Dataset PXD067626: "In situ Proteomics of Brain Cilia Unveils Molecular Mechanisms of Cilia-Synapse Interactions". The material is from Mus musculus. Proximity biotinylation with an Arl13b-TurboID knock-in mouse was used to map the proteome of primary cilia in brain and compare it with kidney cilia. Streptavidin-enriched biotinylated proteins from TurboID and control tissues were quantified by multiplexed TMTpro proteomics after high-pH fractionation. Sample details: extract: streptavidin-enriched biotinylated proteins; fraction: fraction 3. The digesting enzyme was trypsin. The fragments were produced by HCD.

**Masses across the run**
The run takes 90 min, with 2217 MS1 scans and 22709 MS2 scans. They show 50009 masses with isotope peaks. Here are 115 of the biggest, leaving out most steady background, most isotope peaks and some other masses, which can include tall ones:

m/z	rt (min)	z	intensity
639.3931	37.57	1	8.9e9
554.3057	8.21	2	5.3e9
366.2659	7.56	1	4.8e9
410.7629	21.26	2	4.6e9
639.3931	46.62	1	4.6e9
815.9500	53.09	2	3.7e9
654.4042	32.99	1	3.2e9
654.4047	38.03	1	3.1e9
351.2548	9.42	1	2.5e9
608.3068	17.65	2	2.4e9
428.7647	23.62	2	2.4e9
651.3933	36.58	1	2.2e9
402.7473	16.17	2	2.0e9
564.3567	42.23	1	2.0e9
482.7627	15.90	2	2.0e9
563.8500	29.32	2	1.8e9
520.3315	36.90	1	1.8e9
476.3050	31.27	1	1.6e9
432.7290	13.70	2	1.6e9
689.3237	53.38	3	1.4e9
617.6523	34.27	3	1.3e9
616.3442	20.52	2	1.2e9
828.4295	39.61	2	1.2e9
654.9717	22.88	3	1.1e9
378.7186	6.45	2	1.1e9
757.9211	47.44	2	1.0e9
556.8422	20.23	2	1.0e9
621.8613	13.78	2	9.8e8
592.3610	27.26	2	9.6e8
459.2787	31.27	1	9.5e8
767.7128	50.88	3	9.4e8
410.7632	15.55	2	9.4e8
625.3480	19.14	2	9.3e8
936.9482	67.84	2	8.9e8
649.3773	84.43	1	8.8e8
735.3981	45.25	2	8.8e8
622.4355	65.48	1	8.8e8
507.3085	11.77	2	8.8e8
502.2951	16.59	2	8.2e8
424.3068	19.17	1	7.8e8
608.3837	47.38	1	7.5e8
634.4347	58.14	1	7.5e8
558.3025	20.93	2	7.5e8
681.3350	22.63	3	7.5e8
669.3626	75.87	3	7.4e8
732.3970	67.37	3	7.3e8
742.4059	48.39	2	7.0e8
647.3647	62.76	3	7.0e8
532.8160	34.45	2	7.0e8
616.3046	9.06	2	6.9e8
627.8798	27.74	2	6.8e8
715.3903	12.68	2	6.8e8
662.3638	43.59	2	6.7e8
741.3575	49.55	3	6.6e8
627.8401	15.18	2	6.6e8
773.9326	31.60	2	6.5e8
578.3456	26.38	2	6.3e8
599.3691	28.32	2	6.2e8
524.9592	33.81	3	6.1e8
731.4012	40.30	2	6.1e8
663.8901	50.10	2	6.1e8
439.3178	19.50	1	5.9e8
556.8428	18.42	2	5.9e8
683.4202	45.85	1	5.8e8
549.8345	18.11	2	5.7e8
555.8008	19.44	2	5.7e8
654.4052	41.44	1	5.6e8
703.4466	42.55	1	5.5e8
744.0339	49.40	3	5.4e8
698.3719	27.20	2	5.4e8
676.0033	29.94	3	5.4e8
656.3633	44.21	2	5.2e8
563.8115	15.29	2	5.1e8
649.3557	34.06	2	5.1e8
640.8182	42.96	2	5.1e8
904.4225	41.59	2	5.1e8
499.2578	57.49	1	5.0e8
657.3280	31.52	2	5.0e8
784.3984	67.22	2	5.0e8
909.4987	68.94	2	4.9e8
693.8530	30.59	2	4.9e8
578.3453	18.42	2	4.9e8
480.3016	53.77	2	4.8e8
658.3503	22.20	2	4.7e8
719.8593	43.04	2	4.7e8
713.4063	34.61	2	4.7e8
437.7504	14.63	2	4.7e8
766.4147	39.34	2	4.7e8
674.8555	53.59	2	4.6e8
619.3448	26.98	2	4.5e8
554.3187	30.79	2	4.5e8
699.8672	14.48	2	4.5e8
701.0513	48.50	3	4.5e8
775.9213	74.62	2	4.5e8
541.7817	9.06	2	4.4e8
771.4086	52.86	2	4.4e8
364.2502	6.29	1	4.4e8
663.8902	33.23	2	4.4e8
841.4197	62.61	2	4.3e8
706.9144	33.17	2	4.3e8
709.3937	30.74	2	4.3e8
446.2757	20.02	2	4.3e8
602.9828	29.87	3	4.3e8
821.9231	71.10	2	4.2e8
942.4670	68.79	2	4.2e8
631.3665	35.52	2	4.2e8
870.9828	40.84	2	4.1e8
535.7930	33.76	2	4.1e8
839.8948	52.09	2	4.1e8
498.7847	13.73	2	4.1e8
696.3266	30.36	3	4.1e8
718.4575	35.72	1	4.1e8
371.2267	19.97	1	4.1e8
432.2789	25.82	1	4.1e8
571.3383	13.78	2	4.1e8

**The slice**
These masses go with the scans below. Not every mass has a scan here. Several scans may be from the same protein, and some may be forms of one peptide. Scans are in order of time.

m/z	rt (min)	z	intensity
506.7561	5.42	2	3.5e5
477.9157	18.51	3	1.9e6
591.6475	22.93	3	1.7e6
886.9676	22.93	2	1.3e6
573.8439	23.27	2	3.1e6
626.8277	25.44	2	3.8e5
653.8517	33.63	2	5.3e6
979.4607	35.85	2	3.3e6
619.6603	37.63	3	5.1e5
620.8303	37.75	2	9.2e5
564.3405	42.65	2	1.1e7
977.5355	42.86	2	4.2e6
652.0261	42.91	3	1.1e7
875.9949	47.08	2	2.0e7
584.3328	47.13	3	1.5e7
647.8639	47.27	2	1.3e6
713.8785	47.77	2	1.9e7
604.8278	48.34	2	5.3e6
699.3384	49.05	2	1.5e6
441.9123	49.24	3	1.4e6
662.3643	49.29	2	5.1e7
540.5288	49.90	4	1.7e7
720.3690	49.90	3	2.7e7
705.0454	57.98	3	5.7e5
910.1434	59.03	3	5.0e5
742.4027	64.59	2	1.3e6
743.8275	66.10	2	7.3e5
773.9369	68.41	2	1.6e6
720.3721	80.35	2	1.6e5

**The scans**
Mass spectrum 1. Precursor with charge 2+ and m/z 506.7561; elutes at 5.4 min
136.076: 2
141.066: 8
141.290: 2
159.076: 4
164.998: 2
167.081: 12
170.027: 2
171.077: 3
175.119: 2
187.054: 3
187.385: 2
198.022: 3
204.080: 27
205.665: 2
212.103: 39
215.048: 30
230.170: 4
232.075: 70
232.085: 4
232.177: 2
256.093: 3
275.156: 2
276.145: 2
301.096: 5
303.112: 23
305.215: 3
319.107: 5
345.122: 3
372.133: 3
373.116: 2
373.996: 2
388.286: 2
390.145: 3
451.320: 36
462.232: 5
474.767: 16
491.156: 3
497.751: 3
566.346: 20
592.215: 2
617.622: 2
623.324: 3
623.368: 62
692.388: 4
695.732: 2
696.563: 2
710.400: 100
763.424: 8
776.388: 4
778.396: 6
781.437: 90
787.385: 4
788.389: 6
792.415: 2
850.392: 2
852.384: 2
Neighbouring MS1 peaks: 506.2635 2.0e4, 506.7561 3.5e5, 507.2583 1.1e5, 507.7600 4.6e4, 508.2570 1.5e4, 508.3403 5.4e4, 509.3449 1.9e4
Ions assigned: 451.32 -> y1+ +K[+304.2071] | 566.35 -> y2+ +D | 623.37 -> y3+ +G | 710.40 -> y4+ +S | 781.44 -> y5+ +A | 232.08 -> b2+ +AC[+57.0215] | 303.11 -> b3+ +A | 390.15 -> b4+ +S | 692.39 -> y4-H2O+ | 763.42 -> y5-H2O+ | 462.23 -> y6-H2O++ | 372.13 -> b4-H2O+ | 204.08 -> a2+ | 497.75 -> p-H2O++ | 141.07 -> internal AS-H2O | 159.08 -> internal AS | 301.10 -> internal C[+57.0215]AS-H2O | 319.11 -> internal C[+57.0215]AS | 305.22 -> whole tag
Peptide candidates:
1. AC[+57.0215]ASGDK[+304.2071] (firm)
Source protein: WD repeat-containing protein 7 (Wdr7, Q920I9)

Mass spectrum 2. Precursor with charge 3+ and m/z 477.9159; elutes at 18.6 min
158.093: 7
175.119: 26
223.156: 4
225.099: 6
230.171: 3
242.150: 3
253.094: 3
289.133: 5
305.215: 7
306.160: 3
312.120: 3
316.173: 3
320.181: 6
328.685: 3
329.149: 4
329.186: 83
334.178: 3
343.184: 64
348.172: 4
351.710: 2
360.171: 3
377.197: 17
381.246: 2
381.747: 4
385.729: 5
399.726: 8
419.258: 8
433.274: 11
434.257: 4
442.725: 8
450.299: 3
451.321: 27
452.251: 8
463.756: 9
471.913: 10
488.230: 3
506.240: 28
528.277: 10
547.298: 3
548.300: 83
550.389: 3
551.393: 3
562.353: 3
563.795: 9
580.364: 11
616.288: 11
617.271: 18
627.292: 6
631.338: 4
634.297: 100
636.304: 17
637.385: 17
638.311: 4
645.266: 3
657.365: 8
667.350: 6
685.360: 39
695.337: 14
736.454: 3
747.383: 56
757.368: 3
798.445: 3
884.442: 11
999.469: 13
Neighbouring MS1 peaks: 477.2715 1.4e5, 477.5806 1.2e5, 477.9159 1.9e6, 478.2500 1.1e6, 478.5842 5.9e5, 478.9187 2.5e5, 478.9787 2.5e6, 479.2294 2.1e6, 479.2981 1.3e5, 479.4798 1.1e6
Ions assigned: 175.12 -> y1+ +R | 306.16 -> y2+ +M | 377.20 -> y3+ +A | 506.24 -> y4+ +E | 634.30 -> y5+ +Q | 747.38 -> y6+ +I | 884.44 -> y7+ +H | 442.73 -> y7++ | 999.47 -> y8+ +D | 433.27 -> b1+ +[+304.2071]-Q | 548.30 -> b2+ +D | 685.36 -> b3+ +H | 343.18 -> b3++ | 798.45 -> b4+ +I | 399.73 -> b4++ | 463.76 -> b5++ +Q | 528.28 -> b6++ +E | 563.80 -> b7++ +A | 158.09 -> y1-NH3+ | 289.13 -> y2-NH3+ | 360.17 -> y3-NH3+ | 488.23 -> y4-H2O+ | 616.29 -> y5-H2O+ | 617.27 -> y5-NH3+ | 667.35 -> b3-H2O+ | 334.18 -> b3-H2O++ | 657.37 -> a3+ | 471.91 -> p-H2O+++ | 225.10 -> internal DH-CO | 242.15 -> internal IQ | 253.09 -> internal DH | 329.15 -> internal QEA | 305.22 -> whole tag
Peptide candidates:
1. [+304.2071]-QDHIQEAMR (firm)
Source protein: Dedicator of cytokinesis protein 3 (Dock3, Q8CIQ7)

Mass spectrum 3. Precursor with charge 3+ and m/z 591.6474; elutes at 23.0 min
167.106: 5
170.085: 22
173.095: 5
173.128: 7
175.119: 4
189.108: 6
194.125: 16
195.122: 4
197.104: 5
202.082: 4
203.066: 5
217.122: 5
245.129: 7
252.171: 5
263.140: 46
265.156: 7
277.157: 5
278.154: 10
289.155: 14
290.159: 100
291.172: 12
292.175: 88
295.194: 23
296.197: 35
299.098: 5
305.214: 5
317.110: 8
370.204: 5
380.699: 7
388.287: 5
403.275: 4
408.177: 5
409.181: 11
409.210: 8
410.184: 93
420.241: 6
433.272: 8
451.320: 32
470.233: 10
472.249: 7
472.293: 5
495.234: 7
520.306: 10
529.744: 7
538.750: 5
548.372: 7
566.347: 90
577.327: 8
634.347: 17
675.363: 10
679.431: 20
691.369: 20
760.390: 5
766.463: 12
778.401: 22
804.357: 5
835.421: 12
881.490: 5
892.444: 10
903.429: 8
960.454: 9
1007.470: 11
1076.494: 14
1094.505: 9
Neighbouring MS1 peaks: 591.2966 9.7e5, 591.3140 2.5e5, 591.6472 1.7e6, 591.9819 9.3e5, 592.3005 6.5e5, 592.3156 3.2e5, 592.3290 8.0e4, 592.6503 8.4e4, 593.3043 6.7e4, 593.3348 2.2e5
Ions assigned: 451.32 -> y1+ +K[+304.2071] | 566.35 -> y2+ +D | 679.43 -> y3+ +L | 766.46 -> y4+ +S | 881.49 -> y5+ +D | 433.27 -> b2+ +[+304.2071]-GA | 520.31 -> b3+ +S | 577.33 -> b4+ +G | 634.35 -> b5+ +G | 691.37 -> b6+ +G | 778.40 -> b7+ +S | 835.42 -> b8+ +G | 892.44 -> b9+ +G | 1007.47 -> b10+ +D | 1094.51 -> b11+ +S | 760.39 -> b7-H2O+ | 1076.49 -> b11-H2O+ | 202.08 -> internal SGG | 317.11 -> internal SGGD | 305.21 -> whole tag
Peptide candidates:
1. [+304.2071]-GASGGGSGGDSLDK[+304.2071] (firm)
Source protein: 4'-phosphopantetheine phosphatase (Pank4, Q80YV4)

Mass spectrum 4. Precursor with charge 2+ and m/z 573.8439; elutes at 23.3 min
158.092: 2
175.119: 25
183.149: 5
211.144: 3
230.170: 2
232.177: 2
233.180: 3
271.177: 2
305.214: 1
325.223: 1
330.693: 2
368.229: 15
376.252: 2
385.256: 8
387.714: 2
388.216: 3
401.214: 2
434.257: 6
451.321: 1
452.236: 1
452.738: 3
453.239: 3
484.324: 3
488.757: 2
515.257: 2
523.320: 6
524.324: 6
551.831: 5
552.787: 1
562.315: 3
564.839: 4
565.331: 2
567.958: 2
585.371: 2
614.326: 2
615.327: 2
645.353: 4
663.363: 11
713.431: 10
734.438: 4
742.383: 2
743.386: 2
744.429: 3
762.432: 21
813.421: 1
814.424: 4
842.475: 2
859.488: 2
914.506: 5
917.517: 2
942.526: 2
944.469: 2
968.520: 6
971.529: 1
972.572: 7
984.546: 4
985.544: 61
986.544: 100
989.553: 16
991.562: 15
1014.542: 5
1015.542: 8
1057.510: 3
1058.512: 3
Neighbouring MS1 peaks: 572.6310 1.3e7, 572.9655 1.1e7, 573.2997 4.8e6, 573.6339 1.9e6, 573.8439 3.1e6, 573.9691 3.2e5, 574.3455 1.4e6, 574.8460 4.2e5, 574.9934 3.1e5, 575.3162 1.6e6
Ions assigned: 175.12 -> y1+ +R | 385.26 -> y3+ +PI | 484.32 -> y4+ +V | 585.37 -> y5+ +T | 713.43 -> y6+ +Q | 434.26 -> b1+ +[+304.2071]-E | 562.32 -> b2+ +Q | 663.36 -> b3+ +T | 762.43 -> b4+ +V | 859.49 -> b5+ +P | 972.57 -> b6+ +I | 158.09 -> y1-NH3+ | 271.18 -> y2-NH3+ | 368.23 -> y3-NH3+ | 645.35 -> b3-H2O+ | 734.44 -> a4+ | 564.84 -> p-H2O++ | 565.33 -> p-NH3++ | 305.21 -> whole tag
Peptide candidates:
1. [+304.2071]-EQTVPIR (firm)
Source protein: Serine/threonine-protein kinase SMG1 (Smg1, Q8BKX6)
Probably mixed in: [+304.2071]-AFHNEAQVNPER [z=3] - 401.21 -> y3+ | 515.26 -> y4+ | 523.32 -> b2+ | 614.33 -> y5+ | 742.38 -> y6+ | 813.42 -> y7+

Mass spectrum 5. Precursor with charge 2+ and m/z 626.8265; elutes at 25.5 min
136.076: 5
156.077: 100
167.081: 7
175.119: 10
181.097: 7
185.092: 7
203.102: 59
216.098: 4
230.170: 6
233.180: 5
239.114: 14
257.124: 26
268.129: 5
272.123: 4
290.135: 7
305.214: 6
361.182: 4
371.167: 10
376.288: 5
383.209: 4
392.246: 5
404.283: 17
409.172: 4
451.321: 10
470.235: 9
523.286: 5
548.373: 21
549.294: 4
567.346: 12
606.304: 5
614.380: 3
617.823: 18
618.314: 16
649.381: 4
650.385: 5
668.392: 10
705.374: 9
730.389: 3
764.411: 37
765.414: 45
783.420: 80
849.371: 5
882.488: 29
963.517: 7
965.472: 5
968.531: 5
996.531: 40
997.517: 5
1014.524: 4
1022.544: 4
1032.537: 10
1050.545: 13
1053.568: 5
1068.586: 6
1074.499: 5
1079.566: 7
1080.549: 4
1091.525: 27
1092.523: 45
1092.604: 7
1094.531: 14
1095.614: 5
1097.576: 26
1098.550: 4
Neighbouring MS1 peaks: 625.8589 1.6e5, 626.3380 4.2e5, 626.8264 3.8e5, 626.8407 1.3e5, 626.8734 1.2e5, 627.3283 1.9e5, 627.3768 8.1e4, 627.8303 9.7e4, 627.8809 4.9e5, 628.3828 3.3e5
Ions assigned: 156.08 -> y1+ +H | 257.12 -> y2+ +T | 371.17 -> y3+ +N | 470.24 -> y4+ +V | 849.37 -> y7+ +YTD | 404.28 -> b1+ +[+304.2071]-V | 567.35 -> b2+ +Y | 668.39 -> b3+ +T | 783.42 -> b4+ +D | 882.49 -> b5+ +V | 996.53 -> b6+ +N | 1097.58 -> b7+ +T | 239.11 -> y2-H2O+ | 650.39 -> b3-H2O+ | 765.41 -> b4-H2O+ | 1079.57 -> b7-H2O+ | 1080.55 -> b7-NH3+ | 376.29 -> a1+ | 968.53 -> a6+ | 617.82 -> p-H2O++ | 618.31 -> p-NH3++ | 216.10 -> internal NT | 136.08 -> immonium Y | 305.21 -> whole tag
Peptide candidates:
1. [+304.2071]-VYTDVNTH (firm)
Source protein: Casein kinase II subunit alpha (Csnk2a1, Q60737)

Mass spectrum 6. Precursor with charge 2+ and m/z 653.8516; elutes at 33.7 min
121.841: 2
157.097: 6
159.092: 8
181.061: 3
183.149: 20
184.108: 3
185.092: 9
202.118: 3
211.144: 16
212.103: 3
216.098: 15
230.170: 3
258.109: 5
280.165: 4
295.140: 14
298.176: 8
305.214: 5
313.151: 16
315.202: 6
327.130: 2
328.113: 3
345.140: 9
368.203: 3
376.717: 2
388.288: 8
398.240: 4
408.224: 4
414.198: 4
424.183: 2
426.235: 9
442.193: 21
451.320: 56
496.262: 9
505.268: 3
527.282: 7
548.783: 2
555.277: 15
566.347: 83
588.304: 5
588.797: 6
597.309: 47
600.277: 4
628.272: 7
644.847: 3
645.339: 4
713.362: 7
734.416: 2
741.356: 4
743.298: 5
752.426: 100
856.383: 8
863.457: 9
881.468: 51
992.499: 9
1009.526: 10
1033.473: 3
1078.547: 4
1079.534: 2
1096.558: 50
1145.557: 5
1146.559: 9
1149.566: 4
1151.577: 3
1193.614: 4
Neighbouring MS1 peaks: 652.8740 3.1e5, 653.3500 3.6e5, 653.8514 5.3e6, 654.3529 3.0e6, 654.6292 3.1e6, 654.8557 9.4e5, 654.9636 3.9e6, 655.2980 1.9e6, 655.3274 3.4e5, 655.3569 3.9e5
Ions assigned: 451.32 -> y1+ +K[+304.2071] | 566.35 -> y2+ +D | 752.43 -> y3+ +W | 881.47 -> y4+ +E | 1009.53 -> y5+ +Q | 505.27 -> y5++ | 1096.56 -> y6+ +S | 548.78 -> y6++ | 1193.61 -> y7+ +P | 597.31 -> y7++ | 211.14 -> b2+ +LP | 298.18 -> b3+ +S | 426.24 -> b4+ +Q | 555.28 -> b5+ +E | 741.36 -> b6+ +W | 856.38 -> b7+ +D | 734.42 -> y3-H2O+ | 863.46 -> y4-H2O+ | 992.50 -> y5-NH3+ | 496.26 -> y5-H2O++ | 1078.55 -> y6-H2O+ | 1079.53 -> y6-NH3+ | 588.30 -> y7-H2O++ | 588.80 -> y7-NH3++ | 280.17 -> b3-H2O+ | 408.22 -> b4-H2O+ | 183.15 -> a2+ | 398.24 -> a4+ | 527.28 -> a5+ | 713.36 -> a6+ | 644.85 -> p-H2O++ | 645.34 -> p-NH3++ | 157.10 -> internal PS-CO | 185.09 -> internal PS | 216.10 -> internal SQ | 258.11 -> internal QE | 295.14 -> internal PSQ-H2O | 313.15 -> internal PSQ | 327.13 -> internal SQE-H2O | 345.14 -> internal SQE | 442.19 -> internal PSQE | 628.27 -> internal PSQEW | 743.30 -> internal PSQEWD | 159.09 -> immonium W | 305.21 -> whole tag
Peptide candidates:
1. LPSQEWDK[+304.2071] (firm)
Source protein: Alpha-1,3/1,6-mannosyltransferase ALG2 (Alg2, Q9DBE8)

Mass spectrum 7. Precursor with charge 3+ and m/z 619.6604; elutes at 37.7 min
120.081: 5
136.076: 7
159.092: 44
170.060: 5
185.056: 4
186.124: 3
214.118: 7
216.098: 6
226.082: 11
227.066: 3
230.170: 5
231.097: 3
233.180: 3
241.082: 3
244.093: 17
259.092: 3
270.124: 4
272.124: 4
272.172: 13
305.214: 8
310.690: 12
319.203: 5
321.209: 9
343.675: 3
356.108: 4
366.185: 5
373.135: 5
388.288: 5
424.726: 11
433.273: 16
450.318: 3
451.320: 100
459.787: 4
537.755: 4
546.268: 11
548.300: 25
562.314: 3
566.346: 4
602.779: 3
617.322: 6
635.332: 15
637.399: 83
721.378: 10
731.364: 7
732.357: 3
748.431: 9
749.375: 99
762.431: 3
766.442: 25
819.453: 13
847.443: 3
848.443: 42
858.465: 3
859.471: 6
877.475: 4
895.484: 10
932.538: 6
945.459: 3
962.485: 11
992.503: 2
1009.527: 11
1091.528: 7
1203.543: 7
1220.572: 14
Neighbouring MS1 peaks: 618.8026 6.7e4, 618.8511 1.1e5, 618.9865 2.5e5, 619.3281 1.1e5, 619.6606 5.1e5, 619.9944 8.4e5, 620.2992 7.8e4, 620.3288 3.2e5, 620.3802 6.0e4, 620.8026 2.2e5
Ions assigned: 451.32 -> y1+ +K[+304.2071] | 637.40 -> y2+ +W | 319.20 -> y2++ | 766.44 -> y3+ +E | 895.48 -> y4+ +E | 1009.53 -> y5+ +N | 433.27 -> b1+ +[+304.2071]-Q | 548.30 -> b2+ +D | 635.33 -> b3+ +S | 749.38 -> b4+ +N | 848.44 -> b5+ +V | 962.49 -> b6+ +N | 1091.53 -> b7+ +E | 1220.57 -> b8+ +E | 310.69 -> y2-NH3++ | 748.43 -> y3-H2O+ | 877.48 -> y4-H2O+ | 992.50 -> y5-NH3+ | 617.32 -> b3-H2O+ | 731.36 -> b4-H2O+ | 945.46 -> b6-NH3+ | 1203.54 -> b8-NH3+ | 721.38 -> a4+ | 186.12 -> internal NV-CO | 214.12 -> internal NV | 216.10 -> internal NE-CO | 226.08 -> internal NE-H2O | 231.10 -> internal EE-CO | 241.08 -> internal EE-H2O | 244.09 -> internal NE | 259.09 -> internal EE | 373.14 -> internal NEE | 159.09 -> immonium W | 305.21 -> whole tag
Peptide candidates:
1. [+304.2071]-QDSNVNEEWK[+304.2071] (firm)
Source protein: Phosphoinositide 3-kinase regulatory subunit 4 (Pik3r4, Q8VD65)

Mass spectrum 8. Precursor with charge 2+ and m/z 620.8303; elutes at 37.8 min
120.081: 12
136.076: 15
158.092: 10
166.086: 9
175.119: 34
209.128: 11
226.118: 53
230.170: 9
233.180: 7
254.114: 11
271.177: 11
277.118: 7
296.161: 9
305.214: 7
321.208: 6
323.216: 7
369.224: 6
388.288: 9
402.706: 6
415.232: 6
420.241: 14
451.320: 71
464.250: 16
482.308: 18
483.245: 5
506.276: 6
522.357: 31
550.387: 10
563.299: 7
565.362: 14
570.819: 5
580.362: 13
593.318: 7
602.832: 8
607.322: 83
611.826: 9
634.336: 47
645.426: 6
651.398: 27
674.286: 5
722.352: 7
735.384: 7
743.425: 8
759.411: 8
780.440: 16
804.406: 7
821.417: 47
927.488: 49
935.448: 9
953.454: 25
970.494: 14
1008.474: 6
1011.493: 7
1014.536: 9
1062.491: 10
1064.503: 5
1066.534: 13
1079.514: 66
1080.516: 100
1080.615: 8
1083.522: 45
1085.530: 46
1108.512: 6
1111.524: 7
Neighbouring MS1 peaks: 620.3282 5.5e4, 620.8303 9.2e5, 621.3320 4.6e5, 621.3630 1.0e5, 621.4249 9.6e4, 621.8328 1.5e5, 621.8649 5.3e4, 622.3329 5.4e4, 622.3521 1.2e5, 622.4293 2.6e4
Ions assigned: 175.12 -> y1+ +R | 506.28 -> y4+ +SML | 607.32 -> y5+ +T | 722.35 -> y6+ +D | 821.42 -> y7+ +V | 420.24 -> b1+ +[+304.2071]-D | 634.34 -> b3+ +VD | 735.38 -> b4+ +T | 953.45 -> b6+ +SM | 1066.53 -> b7+ +L | 158.09 -> y1-NH3+ | 271.18 -> y2-NH3+ | 804.41 -> b5-H2O+ | 935.45 -> b6-H2O+ | 611.83 -> p-H2O++ | 305.21 -> whole tag
Peptide candidates:
1. [+304.2071]-DVDTSMLR (firm)
Source protein: Sestrin-1 (Sesn1, P58006)

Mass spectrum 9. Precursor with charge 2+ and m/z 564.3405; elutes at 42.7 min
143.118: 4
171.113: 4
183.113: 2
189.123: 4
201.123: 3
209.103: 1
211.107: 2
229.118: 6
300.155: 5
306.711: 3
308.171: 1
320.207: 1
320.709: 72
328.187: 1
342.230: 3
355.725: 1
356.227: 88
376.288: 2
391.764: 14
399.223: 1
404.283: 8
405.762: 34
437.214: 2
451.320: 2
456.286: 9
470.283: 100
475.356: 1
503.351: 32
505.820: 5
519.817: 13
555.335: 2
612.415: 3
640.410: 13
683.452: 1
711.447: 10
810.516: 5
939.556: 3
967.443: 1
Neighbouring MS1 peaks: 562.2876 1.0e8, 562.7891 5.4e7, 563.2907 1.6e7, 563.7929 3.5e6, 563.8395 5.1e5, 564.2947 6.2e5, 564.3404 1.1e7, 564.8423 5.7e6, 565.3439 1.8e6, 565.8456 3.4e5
Ions assigned: 189.12 -> y2+ +VA | 404.28 -> b1+ +[+304.2071]-V | 503.35 -> b2+ +V | 640.41 -> b3+ +H | 711.45 -> b4+ +A | 356.23 -> b4++ | 810.52 -> b5+ +V | 405.76 -> b5++ | 939.56 -> b6+ +E | 470.28 -> b6++ | 519.82 -> b7++ +V | 171.11 -> y2-H2O+ | 300.16 -> y3-H2O+ | 399.22 -> y4-H2O+ | 376.29 -> a1+ | 475.36 -> a2+ | 612.42 -> a3+ | 683.45 -> a4+ | 555.34 -> p-H2O++ | 201.12 -> internal VE-CO | 209.10 -> internal HA | 211.11 -> internal VE-H2O | 229.12 -> internal VE | 308.17 -> internal VHA | 328.19 -> internal VEV | 437.21 -> internal HAVE
Peptide candidates:
1. [+304.2071]-VVHAVEVA (firm)
Source protein: Alpha-2-HS-glycoprotein (AHSG, P12763, Bos taurus), a common contaminant

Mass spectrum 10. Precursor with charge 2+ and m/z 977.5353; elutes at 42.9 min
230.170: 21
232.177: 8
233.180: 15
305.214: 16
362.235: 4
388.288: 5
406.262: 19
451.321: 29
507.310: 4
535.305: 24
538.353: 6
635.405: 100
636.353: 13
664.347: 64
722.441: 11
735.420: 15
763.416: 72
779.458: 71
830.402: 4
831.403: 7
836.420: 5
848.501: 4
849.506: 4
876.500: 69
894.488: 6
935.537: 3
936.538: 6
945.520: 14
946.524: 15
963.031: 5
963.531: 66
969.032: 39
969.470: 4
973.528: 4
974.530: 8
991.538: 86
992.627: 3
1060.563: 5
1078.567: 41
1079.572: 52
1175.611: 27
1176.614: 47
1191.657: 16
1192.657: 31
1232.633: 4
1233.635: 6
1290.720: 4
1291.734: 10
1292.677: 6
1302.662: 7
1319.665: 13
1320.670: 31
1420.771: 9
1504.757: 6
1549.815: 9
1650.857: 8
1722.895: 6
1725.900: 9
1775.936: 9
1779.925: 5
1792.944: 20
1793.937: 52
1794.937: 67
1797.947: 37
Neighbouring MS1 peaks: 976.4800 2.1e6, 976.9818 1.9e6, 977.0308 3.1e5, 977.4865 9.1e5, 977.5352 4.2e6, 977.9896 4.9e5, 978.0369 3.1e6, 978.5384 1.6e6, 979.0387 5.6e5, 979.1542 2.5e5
Ions assigned: 451.32 -> y1+ +K[+304.2071] | 538.35 -> y2+ +S | 635.41 -> y3+ +P | 722.44 -> y4+ +S | 779.46 -> y5+ +G | 894.49 -> y6+ +D | 991.54 -> y7+ +P | 1078.57 -> y8+ +S | 1191.66 -> y9+ +L | 1290.72 -> y10+ +V | 406.26 -> b1+ +[+304.2071]-T | 535.31 -> b2+ +E | 664.35 -> b3+ +E | 763.42 -> b4+ +V | 876.50 -> b5+ +L | 963.53 -> b6+ +S | 1175.61 -> b8+ +PD | 1232.63 -> b9+ +G | 1319.67 -> b10+ +S | 973.53 -> y7-H2O+ | 1060.56 -> y8-H2O+ | 945.52 -> b6-H2O+ | 507.31 -> a2+ | 636.35 -> a3+ | 735.42 -> a4+ | 848.50 -> a5+ | 935.54 -> a6+ | 305.21 -> whole tag | 849.51 -> a5+ isotope | 946.52 -> b6-H2O+ isotope | 1079.57 -> y8+ isotope | 1233.64 -> b9+ isotope
Peptide candidates:
1. [+304.2071]-TEEVLSPDGSPSK[+304.2071] (firm)
Source protein: Gamma-adducin (Add3, Q9QYB5)

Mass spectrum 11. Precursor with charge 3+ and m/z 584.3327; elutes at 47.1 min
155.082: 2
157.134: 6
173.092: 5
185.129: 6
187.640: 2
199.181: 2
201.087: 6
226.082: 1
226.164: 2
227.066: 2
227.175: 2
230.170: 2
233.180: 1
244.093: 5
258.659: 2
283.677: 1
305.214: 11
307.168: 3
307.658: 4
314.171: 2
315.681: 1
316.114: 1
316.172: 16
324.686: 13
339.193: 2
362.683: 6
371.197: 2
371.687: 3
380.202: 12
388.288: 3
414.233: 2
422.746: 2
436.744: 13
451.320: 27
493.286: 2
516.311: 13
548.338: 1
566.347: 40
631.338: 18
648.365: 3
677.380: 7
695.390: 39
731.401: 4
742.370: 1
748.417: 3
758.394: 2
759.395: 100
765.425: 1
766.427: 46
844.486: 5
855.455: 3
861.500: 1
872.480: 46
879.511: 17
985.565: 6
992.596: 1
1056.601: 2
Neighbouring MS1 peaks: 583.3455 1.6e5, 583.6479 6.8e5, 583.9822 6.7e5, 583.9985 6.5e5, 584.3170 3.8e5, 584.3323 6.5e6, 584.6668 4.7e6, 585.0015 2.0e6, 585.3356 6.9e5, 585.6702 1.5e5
Ions assigned: 451.32 -> y1+ +K[+304.2071] | 226.16 -> y1++ | 566.35 -> y2+ +D | 283.68 -> y2++ | 695.39 -> y3+ +E | 766.43 -> y4+ +A | 879.51 -> y5+ +L | 992.60 -> y6+ +I | 516.31 -> b2+ +[+304.2071]-PN | 631.34 -> b3+ +D | 759.40 -> b4+ +Q | 872.48 -> b5+ +I | 985.57 -> b6+ +L | 1056.60 -> b7+ +A | 548.34 -> y2-H2O+ | 677.38 -> y3-H2O+ | 339.19 -> y3-H2O++ | 748.42 -> y4-H2O+ | 861.50 -> y5-H2O+ | 742.37 -> b4-NH3+ | 855.46 -> b5-NH3+ | 731.40 -> a4+ | 844.49 -> a5+ | 157.13 -> internal LA-CO | 173.09 -> internal AE-CO | 185.13 -> internal LA | 199.18 -> internal IL-CO | 201.09 -> internal AE | 227.18 -> internal IL | 244.09 -> internal DQ | 314.17 -> internal LAE | 316.11 -> internal AED | 305.21 -> whole tag
Peptide candidates:
1. [+304.2071]-PNDQILAEDK[+304.2071] (firm)
Source protein: Adenosine kinase (Adk, P55264)

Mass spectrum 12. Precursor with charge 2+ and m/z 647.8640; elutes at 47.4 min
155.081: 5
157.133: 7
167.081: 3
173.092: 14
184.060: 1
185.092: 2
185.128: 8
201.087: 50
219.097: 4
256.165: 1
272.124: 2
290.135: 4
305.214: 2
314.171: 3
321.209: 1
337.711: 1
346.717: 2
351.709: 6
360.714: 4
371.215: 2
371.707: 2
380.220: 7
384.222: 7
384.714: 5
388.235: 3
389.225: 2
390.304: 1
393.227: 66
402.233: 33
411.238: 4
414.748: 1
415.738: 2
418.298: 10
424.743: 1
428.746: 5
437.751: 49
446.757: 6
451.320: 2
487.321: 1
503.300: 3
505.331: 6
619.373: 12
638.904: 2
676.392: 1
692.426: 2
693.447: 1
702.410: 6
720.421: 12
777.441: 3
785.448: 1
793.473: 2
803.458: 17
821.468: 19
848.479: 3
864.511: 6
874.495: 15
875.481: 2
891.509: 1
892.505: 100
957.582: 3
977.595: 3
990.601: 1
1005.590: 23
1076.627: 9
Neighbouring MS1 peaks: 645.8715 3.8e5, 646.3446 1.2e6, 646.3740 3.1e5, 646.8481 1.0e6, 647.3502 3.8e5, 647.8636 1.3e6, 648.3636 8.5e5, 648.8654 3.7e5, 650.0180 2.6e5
Ions assigned: nothing assigned
Peptide candidates: unassigned

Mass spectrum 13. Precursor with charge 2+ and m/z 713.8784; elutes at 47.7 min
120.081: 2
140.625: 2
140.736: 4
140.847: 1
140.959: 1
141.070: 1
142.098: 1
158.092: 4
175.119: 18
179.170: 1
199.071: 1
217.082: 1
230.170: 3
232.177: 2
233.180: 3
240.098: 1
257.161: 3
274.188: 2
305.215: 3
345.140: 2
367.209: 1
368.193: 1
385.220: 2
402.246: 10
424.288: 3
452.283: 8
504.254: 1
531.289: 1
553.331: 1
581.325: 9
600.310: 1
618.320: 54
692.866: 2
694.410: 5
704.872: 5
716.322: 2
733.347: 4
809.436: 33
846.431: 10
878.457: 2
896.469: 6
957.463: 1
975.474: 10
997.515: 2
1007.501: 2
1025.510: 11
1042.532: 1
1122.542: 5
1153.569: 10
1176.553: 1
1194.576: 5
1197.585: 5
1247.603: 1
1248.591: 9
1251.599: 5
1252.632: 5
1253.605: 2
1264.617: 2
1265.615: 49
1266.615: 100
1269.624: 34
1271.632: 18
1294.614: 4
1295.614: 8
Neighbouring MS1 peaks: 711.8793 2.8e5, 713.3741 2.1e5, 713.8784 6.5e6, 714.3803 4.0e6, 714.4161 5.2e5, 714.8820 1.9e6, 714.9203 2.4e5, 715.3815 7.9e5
Ions assigned: 175.12 -> y1+ +R | 274.19 -> y2+ +V | 402.25 -> y3+ +Q | 531.29 -> y4+ +E | 618.32 -> y5+ +S | 733.35 -> y6+ +D | 846.43 -> y7+ +L | 975.47 -> y8+ +E | 452.28 -> b1+ +[+304.2071]-F | 581.33 -> b2+ +E | 694.41 -> b3+ +L | 809.44 -> b4+ +D | 896.47 -> b5+ +S | 1025.51 -> b6+ +E | 1153.57 -> b7+ +Q | 1252.63 -> b8+ +V | 158.09 -> y1-NH3+ | 257.16 -> y2-NH3+ | 385.22 -> y3-NH3+ | 600.31 -> y5-H2O+ | 716.32 -> y6-NH3+ | 957.46 -> y8-H2O+ | 878.46 -> b5-H2O+ | 1007.50 -> b6-H2O+ | 424.29 -> a1+ | 553.33 -> a2+ | 997.52 -> a6+ | 704.87 -> p-H2O++ | 199.07 -> internal SE-H2O | 217.08 -> internal SE | 345.14 -> internal SEQ | 120.08 -> immonium F | 305.22 -> whole tag
Peptide candidates:
1. [+304.2071]-FELDSEQVR (firm)
Source protein: N-alpha-acetyltransferase 35, NatC auxiliary subunit (Naa35, Q6PHQ8)

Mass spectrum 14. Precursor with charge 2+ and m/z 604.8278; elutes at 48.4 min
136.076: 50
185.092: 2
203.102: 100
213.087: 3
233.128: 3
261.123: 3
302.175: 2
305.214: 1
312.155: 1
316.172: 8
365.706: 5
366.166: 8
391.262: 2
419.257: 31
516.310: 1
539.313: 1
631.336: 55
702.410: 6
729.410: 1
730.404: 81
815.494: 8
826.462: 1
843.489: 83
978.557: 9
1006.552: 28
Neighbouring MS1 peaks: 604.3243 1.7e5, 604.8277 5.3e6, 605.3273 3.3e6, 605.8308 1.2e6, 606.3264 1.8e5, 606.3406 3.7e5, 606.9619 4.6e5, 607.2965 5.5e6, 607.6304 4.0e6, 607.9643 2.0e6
Ions assigned: 203.10 -> y2+ +PS | 366.17 -> y3+ +Y | 419.26 -> b1+ +[+304.2071]-N | 516.31 -> b2+ +P | 631.34 -> b3+ +D | 730.40 -> b4+ +V | 843.49 -> b5+ +L | 1006.55 -> b6+ +Y | 185.09 -> y2-H2O+ | 826.46 -> b5-NH3+ | 391.26 -> a1+ | 702.41 -> a4+ | 815.49 -> a5+ | 978.56 -> a6+ | 213.09 -> internal PD | 233.13 -> internal YP-CO | 261.12 -> internal YP | 312.16 -> internal PDV | 136.08 -> immonium Y | 305.21 -> whole tag
Peptide candidates:
1. [+304.2071]-NPDVLYPS (firm)
Source protein: Alpha-1,3/1,6-mannosyltransferase ALG2 (Alg2, Q9DBE8)

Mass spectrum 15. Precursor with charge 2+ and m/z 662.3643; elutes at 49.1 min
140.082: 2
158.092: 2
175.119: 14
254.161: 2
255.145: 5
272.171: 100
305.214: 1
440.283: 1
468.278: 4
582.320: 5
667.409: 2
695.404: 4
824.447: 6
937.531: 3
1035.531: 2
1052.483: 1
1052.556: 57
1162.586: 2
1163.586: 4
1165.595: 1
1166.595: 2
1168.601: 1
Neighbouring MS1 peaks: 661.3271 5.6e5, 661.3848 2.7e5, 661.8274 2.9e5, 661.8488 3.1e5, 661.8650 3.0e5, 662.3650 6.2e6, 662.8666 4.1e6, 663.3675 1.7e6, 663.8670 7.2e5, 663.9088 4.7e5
Ions assigned: 175.12 -> y1+ +R | 272.17 -> y2+ +P | 468.28 -> b1+ +[+304.2071]-Y | 582.32 -> b2+ +N | 695.40 -> b3+ +I | 824.45 -> b4+ +E | 937.53 -> b5+ +L | 1052.56 -> b6+ +D | 158.09 -> y1-NH3+ | 254.16 -> y2-H2O+ | 255.15 -> y2-NH3+ | 1035.53 -> b6-NH3+ | 440.28 -> a1+ | 667.41 -> a3+ | 305.21 -> whole tag
Peptide candidates:
1. [+304.2071]-YNIELDPR (firm)
Source protein: Casein kinase II subunit alpha (Csnk2a1, Q60737)

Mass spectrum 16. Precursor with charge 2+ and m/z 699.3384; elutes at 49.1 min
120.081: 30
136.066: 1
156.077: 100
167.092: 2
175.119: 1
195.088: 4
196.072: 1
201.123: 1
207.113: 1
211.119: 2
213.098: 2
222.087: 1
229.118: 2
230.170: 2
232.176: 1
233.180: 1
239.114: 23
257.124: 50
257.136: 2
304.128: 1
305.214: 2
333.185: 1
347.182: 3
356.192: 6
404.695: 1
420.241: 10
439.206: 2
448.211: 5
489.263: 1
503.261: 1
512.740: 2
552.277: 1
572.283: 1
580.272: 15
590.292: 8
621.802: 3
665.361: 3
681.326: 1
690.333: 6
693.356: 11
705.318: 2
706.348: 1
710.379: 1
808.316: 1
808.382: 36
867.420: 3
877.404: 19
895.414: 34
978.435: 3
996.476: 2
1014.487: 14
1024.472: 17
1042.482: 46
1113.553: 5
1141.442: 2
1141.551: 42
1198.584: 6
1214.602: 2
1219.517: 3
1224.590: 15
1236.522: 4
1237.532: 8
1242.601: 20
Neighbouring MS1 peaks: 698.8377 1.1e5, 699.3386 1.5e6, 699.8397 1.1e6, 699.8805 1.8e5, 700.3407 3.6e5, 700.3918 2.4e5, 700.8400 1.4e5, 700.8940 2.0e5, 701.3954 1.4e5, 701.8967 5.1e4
Ions assigned: 156.08 -> y1+ +H | 257.12 -> y2+ +T | 356.19 -> y3+ +V | 503.26 -> y4+ +F | 590.29 -> y5+ +S | 705.32 -> y6+ +D | 978.44 -> y8+ +C[+57.0215]I | 420.24 -> b1+ +[+304.2071]-D | 580.27 -> b2+ +C[+57.0215] | 693.36 -> b3+ +I | 808.38 -> b4+ +D | 895.41 -> b5+ +S | 1042.48 -> b6+ +F | 1141.55 -> b7+ +V | 1242.60 -> b8+ +T | 239.11 -> y2-H2O+ | 572.28 -> y5-H2O+ | 877.40 -> b5-H2O+ | 1024.47 -> b6-H2O+ | 1224.59 -> b8-H2O+ | 552.28 -> a2+ | 665.36 -> a3+ | 867.42 -> a5+ | 1014.49 -> a6+ | 1113.55 -> a7+ | 1214.60 -> a8+ | 690.33 -> p-H2O++ | 201.12 -> internal VT | 229.12 -> internal ID | 120.08 -> immonium F | 305.21 -> whole tag
Peptide candidates:
1. [+304.2071]-DC[+57.0215]IDSFVTH (firm)
Source protein: N-alpha-acetyltransferase 35, NatC auxiliary subunit (Naa35, Q6PHQ8)

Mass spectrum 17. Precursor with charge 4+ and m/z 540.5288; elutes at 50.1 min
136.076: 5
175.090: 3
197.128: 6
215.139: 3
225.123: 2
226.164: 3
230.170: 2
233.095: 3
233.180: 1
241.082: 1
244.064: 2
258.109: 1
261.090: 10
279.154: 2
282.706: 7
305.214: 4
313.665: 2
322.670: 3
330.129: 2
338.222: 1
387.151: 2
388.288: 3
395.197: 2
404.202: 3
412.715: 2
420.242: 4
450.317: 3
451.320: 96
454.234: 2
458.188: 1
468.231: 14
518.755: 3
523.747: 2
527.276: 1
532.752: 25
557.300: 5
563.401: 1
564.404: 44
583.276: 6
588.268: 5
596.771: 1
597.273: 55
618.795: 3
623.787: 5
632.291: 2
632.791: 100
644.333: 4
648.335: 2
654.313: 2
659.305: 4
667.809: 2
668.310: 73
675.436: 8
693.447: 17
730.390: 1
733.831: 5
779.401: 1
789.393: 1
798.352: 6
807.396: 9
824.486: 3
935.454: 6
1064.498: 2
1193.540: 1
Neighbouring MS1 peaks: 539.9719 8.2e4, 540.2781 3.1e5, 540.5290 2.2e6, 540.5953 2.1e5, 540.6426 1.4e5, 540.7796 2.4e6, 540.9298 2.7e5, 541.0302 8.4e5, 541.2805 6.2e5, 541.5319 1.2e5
Ions assigned: 451.32 -> y1+ +K[+304.2071] | 226.16 -> y1++ | 564.40 -> y2+ +L | 282.71 -> y2++ | 693.45 -> y3+ +E | 824.49 -> y4+ +M | 420.24 -> b1+ +[+304.2071]-D | 557.30 -> b2+ +H | 279.15 -> b2++ | 644.33 -> b3+ +S | 322.67 -> b3++ | 807.40 -> b4+ +Y | 404.20 -> b4++ | 935.45 -> b5+ +Q | 468.23 -> b5++ | 1064.50 -> b6+ +E | 532.75 -> b6++ | 1193.54 -> b7+ +E | 597.27 -> b7++ | 632.79 -> b8++ +A | 668.31 -> b9++ +A | 733.83 -> b10++ +M | 798.35 -> b11++ +E | 675.44 -> y3-H2O+ | 338.22 -> y3-H2O++ | 313.67 -> b3-H2O++ | 395.20 -> b4-H2O++ | 523.75 -> b6-H2O++ | 588.27 -> b7-H2O++ | 623.79 -> b8-H2O++ | 659.31 -> b9-H2O++ | 779.40 -> a4+ | 233.10 -> internal ME-CO | 258.11 -> internal QE | 261.09 -> internal ME | 330.13 -> internal EEA | 387.15 -> internal QEE | 458.19 -> internal QEEA | 136.08 -> immonium Y | 305.21 -> whole tag
Peptide candidates:
1. [+304.2071]-DHSYQEEAAMELK[+304.2071] (firm)
Source protein: Myelin-oligodendrocyte glycoprotein (Mog, Q61885)

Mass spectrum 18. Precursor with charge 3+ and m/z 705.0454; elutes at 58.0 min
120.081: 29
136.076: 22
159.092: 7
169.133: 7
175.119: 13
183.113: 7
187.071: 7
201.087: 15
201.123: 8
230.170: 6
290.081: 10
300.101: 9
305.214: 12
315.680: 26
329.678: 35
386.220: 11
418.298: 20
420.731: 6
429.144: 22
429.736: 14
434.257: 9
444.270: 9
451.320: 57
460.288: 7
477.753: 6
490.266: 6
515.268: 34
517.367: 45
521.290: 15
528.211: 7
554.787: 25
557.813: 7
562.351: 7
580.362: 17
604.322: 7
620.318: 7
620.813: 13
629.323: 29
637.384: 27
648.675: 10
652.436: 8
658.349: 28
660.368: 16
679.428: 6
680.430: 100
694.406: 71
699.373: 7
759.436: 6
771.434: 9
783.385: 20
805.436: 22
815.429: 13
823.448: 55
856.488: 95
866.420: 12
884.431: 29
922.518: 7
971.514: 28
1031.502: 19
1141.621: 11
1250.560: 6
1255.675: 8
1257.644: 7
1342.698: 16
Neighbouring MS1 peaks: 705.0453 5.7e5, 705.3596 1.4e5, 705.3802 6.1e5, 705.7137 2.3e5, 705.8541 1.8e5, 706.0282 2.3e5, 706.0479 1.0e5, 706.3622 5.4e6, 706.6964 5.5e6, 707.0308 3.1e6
Ions assigned: 175.12 -> y1+ +R | 460.29 -> y4+ +TAI | 660.37 -> y6+ +AE | 759.44 -> y7+ +V | 856.49 -> y8+ +P | 971.51 -> y9+ +D | 1141.62 -> y11+ +GL | 1255.68 -> y12+ +N | 1342.70 -> y13+ +S | 434.26 -> b1+ +[+304.2071]-E | 521.29 -> b2+ +S | 658.35 -> b3+ +H | 329.68 -> b3++ | 771.43 -> b4+ +L | 386.22 -> b4++ | 429.74 -> b5++ +S | 515.27 -> b7++ +NG | 1257.64 -> b9+ +LD | 629.32 -> b9++ | 420.73 -> b5-H2O++ | 477.75 -> b6-H2O++ | 620.32 -> b9-H2O++ | 620.81 -> b9-NH3++ | 699.37 -> p-NH3+++ | 305.21 -> whole tag
Peptide candidates:
1. [+304.2071]-ESHLSNGLDPVAETAIR (firm)
Source protein: Phospholipid transfer protein C2CD2L (C2cd2l, Q80X80)

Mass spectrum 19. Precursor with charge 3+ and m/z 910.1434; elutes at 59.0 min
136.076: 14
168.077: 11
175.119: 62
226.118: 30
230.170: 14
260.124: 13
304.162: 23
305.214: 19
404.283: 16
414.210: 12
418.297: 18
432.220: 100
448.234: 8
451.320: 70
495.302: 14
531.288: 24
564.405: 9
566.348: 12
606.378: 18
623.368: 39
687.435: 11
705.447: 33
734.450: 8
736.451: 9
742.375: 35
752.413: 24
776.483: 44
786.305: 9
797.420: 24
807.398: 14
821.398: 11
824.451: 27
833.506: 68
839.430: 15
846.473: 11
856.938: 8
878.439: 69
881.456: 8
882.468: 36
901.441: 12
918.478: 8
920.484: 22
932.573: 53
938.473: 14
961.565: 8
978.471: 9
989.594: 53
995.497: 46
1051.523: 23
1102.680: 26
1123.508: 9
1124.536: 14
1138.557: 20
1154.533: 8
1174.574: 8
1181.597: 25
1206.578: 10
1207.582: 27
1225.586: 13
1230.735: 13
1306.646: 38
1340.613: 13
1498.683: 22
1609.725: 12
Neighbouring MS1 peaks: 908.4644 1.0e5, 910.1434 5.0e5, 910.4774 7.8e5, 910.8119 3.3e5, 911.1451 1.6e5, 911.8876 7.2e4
Ions assigned: 451.32 -> y1+ +K[+304.2071] | 566.35 -> y2+ +D | 623.37 -> y3+ +G | 752.41 -> y4+ +E | 881.46 -> y5+ +E | 938.47 -> y6+ +G | 995.50 -> y7+ +G | 1124.54 -> y8+ +E | 1225.59 -> y9+ +T | 1340.61 -> y10+ +D | 1498.68 -> y12+ +GT | 404.28 -> b1+ +[+304.2071]-V | 606.38 -> b3+ +TT | 705.45 -> b4+ +V | 776.48 -> b5+ +A | 833.51 -> b6+ +G | 932.57 -> b7+ +V | 989.59 -> b8+ +G | 1102.68 -> b9+ +I | 1230.74 -> b10+ +Q | 978.47 -> y7-NH3+ | 1207.58 -> y9-H2O+ | 1609.73 -> y13-NH3+ | 687.44 -> b4-H2O+ | 305.21 -> whole tag
Peptide candidates:
1. [+304.2071]-VTTVAGVGIQGTDTEGGEEGDK[+304.2071] (firm)
Source protein: NHL repeat-containing protein 2 (Nhlrc2, Q8BZW8)

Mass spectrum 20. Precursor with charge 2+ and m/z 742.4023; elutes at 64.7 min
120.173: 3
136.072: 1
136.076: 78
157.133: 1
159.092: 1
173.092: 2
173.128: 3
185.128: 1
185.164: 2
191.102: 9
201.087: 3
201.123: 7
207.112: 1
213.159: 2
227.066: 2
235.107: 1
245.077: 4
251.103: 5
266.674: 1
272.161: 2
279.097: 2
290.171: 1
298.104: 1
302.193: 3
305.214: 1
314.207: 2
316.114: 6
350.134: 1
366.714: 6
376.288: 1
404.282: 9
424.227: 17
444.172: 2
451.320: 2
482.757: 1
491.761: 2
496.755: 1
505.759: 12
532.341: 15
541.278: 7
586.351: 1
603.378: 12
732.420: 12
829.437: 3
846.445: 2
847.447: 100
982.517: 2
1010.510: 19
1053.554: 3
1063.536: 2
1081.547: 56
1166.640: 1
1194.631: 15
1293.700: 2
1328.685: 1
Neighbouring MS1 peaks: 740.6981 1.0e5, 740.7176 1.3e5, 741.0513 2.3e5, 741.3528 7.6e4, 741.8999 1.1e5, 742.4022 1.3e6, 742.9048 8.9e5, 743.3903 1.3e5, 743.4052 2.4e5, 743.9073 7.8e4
Ions assigned: 191.10 -> y2+ +TA | 290.17 -> y3+ +V | 404.28 -> b1+ +[+304.2071]-V | 532.34 -> b2+ +Q | 603.38 -> b3+ +A | 732.42 -> b4+ +E | 847.45 -> b5+ +D | 1010.51 -> b6+ +Y | 1081.55 -> b7+ +A | 1194.63 -> b8+ +L | 1293.70 -> b9+ +V | 173.09 -> y2-H2O+ | 272.16 -> y3-H2O+ | 586.35 -> b3-NH3+ | 829.44 -> b5-H2O+ | 1063.54 -> b7-H2O+ | 376.29 -> a1+ | 982.52 -> a6+ | 1053.55 -> a7+ | 1166.64 -> a8+ | 157.13 -> internal AL-CO | 173.13 -> internal VT-CO | 185.13 -> internal AL | 185.16 -> internal LV-CO | 201.09 -> internal AE | 201.12 -> internal VT | 207.11 -> internal YA-CO | 213.16 -> internal LV | 227.07 -> internal ED-H2O | 235.11 -> internal YA | 245.08 -> internal ED | 251.10 -> internal DY-CO | 279.10 -> internal DY | 298.10 -> internal AED-H2O | 314.21 -> internal LVT | 316.11 -> internal AED | 350.13 -> internal DYA | 444.17 -> internal QAED | 136.08 -> immonium Y | 305.21 -> whole tag
Peptide candidates:
1. [+304.2071]-VQAEDYALVTA (firm)
Source protein: Methionine--tRNA ligase, mitochondrial (Mars2, Q499X9)

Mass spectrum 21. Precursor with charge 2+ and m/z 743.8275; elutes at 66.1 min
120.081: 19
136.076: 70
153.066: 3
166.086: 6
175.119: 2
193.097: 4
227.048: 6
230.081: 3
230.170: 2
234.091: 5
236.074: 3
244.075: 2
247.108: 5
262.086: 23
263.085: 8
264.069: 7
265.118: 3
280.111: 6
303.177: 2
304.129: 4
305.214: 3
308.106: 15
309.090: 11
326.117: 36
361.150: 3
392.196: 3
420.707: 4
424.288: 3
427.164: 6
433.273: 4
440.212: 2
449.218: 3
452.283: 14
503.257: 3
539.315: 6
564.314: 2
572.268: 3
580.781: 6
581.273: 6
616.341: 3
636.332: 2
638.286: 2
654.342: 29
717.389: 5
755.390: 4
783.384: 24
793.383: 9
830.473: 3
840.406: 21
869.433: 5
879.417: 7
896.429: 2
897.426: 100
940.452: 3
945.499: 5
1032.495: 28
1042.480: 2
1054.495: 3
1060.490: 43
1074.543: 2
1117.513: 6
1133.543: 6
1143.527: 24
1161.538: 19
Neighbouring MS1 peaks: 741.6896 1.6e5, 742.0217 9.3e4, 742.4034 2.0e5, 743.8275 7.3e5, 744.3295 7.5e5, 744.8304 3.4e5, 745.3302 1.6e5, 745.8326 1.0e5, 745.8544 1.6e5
Ions assigned: 166.09 -> y1+ +F | 326.12 -> y2+ +C[+57.0215] | 427.16 -> y3+ +T | 452.28 -> b1+ +[+304.2071]-F | 539.32 -> b2+ +S | 654.34 -> b3+ +D | 783.38 -> b4+ +E | 840.41 -> b5+ +G | 897.43 -> b6+ +G | 1060.49 -> b7+ +Y | 1161.54 -> b8+ +T | 308.11 -> y2-H2O+ | 636.33 -> b3-H2O+ | 879.42 -> b6-H2O+ | 1042.48 -> b7-H2O+ | 1143.53 -> b8-H2O+ | 424.29 -> a1+ | 755.39 -> a4+ | 869.43 -> a6+ | 1032.50 -> a7+ | 1133.54 -> a8+ | 234.09 -> internal TC[+57.0215]-CO | 244.08 -> internal TC[+57.0215]-H2O | 247.11 -> internal YT-H2O | 262.09 -> internal TC[+57.0215] | 265.12 -> internal YT | 120.08 -> immonium F | 136.08 -> immonium Y | 305.21 -> whole tag
Peptide candidates:
1. [+304.2071]-FSDEGGYTC[+57.0215]F (firm)
Source protein: Myelin-oligodendrocyte glycoprotein (Mog, Q61885)

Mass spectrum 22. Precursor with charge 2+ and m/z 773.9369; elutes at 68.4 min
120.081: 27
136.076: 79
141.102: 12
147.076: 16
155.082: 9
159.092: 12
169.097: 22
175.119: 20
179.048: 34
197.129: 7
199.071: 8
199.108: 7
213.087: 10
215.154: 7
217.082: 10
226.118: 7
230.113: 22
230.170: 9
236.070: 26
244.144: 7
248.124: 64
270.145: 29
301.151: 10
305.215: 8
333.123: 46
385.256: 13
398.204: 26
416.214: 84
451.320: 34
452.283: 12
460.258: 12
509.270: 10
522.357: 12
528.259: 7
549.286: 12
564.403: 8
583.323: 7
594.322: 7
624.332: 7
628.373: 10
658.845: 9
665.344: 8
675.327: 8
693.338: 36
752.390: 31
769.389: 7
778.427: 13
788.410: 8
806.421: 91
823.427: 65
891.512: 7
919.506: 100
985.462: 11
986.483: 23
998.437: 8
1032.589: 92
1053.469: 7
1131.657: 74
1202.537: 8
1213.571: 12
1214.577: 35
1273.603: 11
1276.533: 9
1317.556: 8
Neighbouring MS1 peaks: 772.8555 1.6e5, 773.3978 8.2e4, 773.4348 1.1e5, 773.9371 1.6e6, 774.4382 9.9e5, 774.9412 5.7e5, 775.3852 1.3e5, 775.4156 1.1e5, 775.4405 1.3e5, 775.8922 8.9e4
Ions assigned: 147.08 -> y1+ +Q | 248.12 -> y2+ +T | 416.21 -> y4+ +PA | 628.37 -> y6+ +IV | 549.29 -> b2+ +[+304.2071]-ED | 693.34 -> b4+ +GS | 806.42 -> b5+ +I | 919.51 -> b6+ +I | 1032.59 -> b7+ +I | 1131.66 -> b8+ +V | 230.11 -> y2-H2O+ | 301.15 -> y3-H2O+ | 398.20 -> y4-H2O+ | 675.33 -> b4-H2O+ | 788.41 -> b5-H2O+ | 665.34 -> a4+ | 778.43 -> a5+ | 891.51 -> a6+ | 141.10 -> internal PA-CO | 169.10 -> internal PA | 197.13 -> internal VP | 270.15 -> internal PAT | 305.22 -> whole tag
Peptide candidates:
1. [+304.2071]-EDGSIIIVPATQ (firm)
Source protein: WD repeat-containing protein 7 (Wdr7, Q920I9)

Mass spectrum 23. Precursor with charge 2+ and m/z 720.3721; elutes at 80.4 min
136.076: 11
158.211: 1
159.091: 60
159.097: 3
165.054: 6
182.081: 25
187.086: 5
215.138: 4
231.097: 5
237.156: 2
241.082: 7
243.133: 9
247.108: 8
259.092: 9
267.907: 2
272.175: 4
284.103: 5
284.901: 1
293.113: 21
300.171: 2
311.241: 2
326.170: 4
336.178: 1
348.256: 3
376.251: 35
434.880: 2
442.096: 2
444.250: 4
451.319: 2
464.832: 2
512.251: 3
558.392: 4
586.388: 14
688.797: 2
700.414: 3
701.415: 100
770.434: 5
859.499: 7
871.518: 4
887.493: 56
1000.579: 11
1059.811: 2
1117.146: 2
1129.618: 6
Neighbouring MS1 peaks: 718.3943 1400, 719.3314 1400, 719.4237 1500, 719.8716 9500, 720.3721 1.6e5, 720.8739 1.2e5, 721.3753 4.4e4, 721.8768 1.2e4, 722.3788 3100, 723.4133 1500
Ions assigned: 182.08 -> y1+ +Y | 376.25 -> b1+ +[+304.2071]-A | 586.39 -> b3+ +PI | 701.42 -> b4+ +D | 887.49 -> b5+ +W | 1000.58 -> b6+ +I | 1129.62 -> b7+ +E | 293.11 -> y2-H2O+ | 348.26 -> a1+ | 558.39 -> a3+ | 859.50 -> a5+ | 215.14 -> internal IE-CO | 231.10 -> internal EE-CO | 241.08 -> internal EE-H2O | 243.13 -> internal IE | 259.09 -> internal EE | 272.18 -> internal WI-CO | 300.17 -> internal WI | 326.17 -> internal PID | 512.25 -> internal PIDW | 136.08 -> immonium Y | 159.09 -> immonium W
Peptide candidates:
1. [+304.2071]-APIDWIEEY (firm)
Source protein: Alpha-1,3/1,6-mannosyltransferase ALG2 (Alg2, Q9DBE8)

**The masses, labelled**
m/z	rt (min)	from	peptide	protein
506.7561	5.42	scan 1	AC[+57.0215]ASGDK[+304.2071]	Wdr7
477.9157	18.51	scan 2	[+304.2071]-QDHIQEAMR	Dock3
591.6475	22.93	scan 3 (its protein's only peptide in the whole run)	[+304.2071]-GASGGGSGGDSLDK[+304.2071]	Pank4 (rests on one peptide)
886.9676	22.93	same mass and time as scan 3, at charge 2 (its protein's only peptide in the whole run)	[+304.2071]-GASGGGSGGDSLDK[+304.2071]	Pank4 (rests on one peptide)
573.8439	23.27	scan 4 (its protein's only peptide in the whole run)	[+304.2071]-EQTVPIR	Smg1 (rests on one peptide)
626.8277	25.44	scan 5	[+304.2071]-VYTDVNTH	Csnk2a1
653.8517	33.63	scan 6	LPSQEWDK[+304.2071]	Alg2
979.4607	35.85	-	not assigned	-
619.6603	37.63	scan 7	[+304.2071]-QDSNVNEEWK[+304.2071]	Pik3r4
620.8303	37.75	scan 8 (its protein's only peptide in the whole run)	[+304.2071]-DVDTSMLR	Sesn1 (rests on one peptide)
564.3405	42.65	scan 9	[+304.2071]-VVHAVEVA	AHSG of Bos taurus, a contaminant
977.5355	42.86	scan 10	[+304.2071]-TEEVLSPDGSPSK[+304.2071]	Add3
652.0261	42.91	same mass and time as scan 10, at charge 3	[+304.2071]-TEEVLSPDGSPSK[+304.2071]	Add3
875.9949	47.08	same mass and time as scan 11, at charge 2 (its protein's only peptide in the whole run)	[+304.2071]-PNDQILAEDK[+304.2071]	Adk (rests on one peptide)
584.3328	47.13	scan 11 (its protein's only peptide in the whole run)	[+304.2071]-PNDQILAEDK[+304.2071]	Adk (rests on one peptide)
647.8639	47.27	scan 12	not assigned	-
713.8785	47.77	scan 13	[+304.2071]-FELDSEQVR	Naa35
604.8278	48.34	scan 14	[+304.2071]-NPDVLYPS	Alg2
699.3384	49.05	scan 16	[+304.2071]-DC[+57.0215]IDSFVTH	Naa35
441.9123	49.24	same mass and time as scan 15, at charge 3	[+304.2071]-YNIELDPR	Csnk2a1
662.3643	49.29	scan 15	[+304.2071]-YNIELDPR	Csnk2a1
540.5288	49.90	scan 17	[+304.2071]-DHSYQEEAAMELK[+304.2071]	Mog
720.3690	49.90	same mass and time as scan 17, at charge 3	[+304.2071]-DHSYQEEAAMELK[+304.2071]	Mog
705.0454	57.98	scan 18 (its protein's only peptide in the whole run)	[+304.2071]-ESHLSNGLDPVAETAIR	C2cd2l (rests on one peptide)
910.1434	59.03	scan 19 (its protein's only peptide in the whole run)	[+304.2071]-VTTVAGVGIQGTDTEGGEEGDK[+304.2071]	Nhlrc2 (rests on one peptide)
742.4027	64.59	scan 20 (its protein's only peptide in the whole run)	[+304.2071]-VQAEDYALVTA	Mars2 (rests on one peptide)
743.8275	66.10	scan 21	[+304.2071]-FSDEGGYTC[+57.0215]F	Mog
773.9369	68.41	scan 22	[+304.2071]-EDGSIIIVPATQ	Wdr7
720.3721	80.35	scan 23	[+304.2071]-APIDWIEEY	Alg2

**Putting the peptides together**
- Scans 1 and 22: 2 peptides of WD repeat-containing protein 7 (Wdr7, Q920I9). These scans cover residues 73-79 and 426-437 of its 1489 residues.
- Scans 5 and 15: 2 peptides of Casein kinase II subunit alpha (Csnk2a1, Q60737). These scans cover residues 11-18 and 261-268 of its 391 residues.
- Scans 6, 14 and 23: 3 peptides of Alpha-1,3/1,6-mannosyltransferase ALG2 (Alg2, Q9DBE8). These scans cover residues 157-165, 195-202 and 254-261 of its 415 residues.
- Scans 13 and 16: 2 peptides of N-alpha-acetyltransferase 35, NatC auxiliary subunit (Naa35, Q6PHQ8). These scans cover residues 419-427 and 607-615 of its 725 residues.
- Scans 17 and 21: 2 peptides of Myelin-oligodendrocyte glycoprotein (Mog, Q61885). These scans cover residues 118-127 and 130-142 of its 246 residues.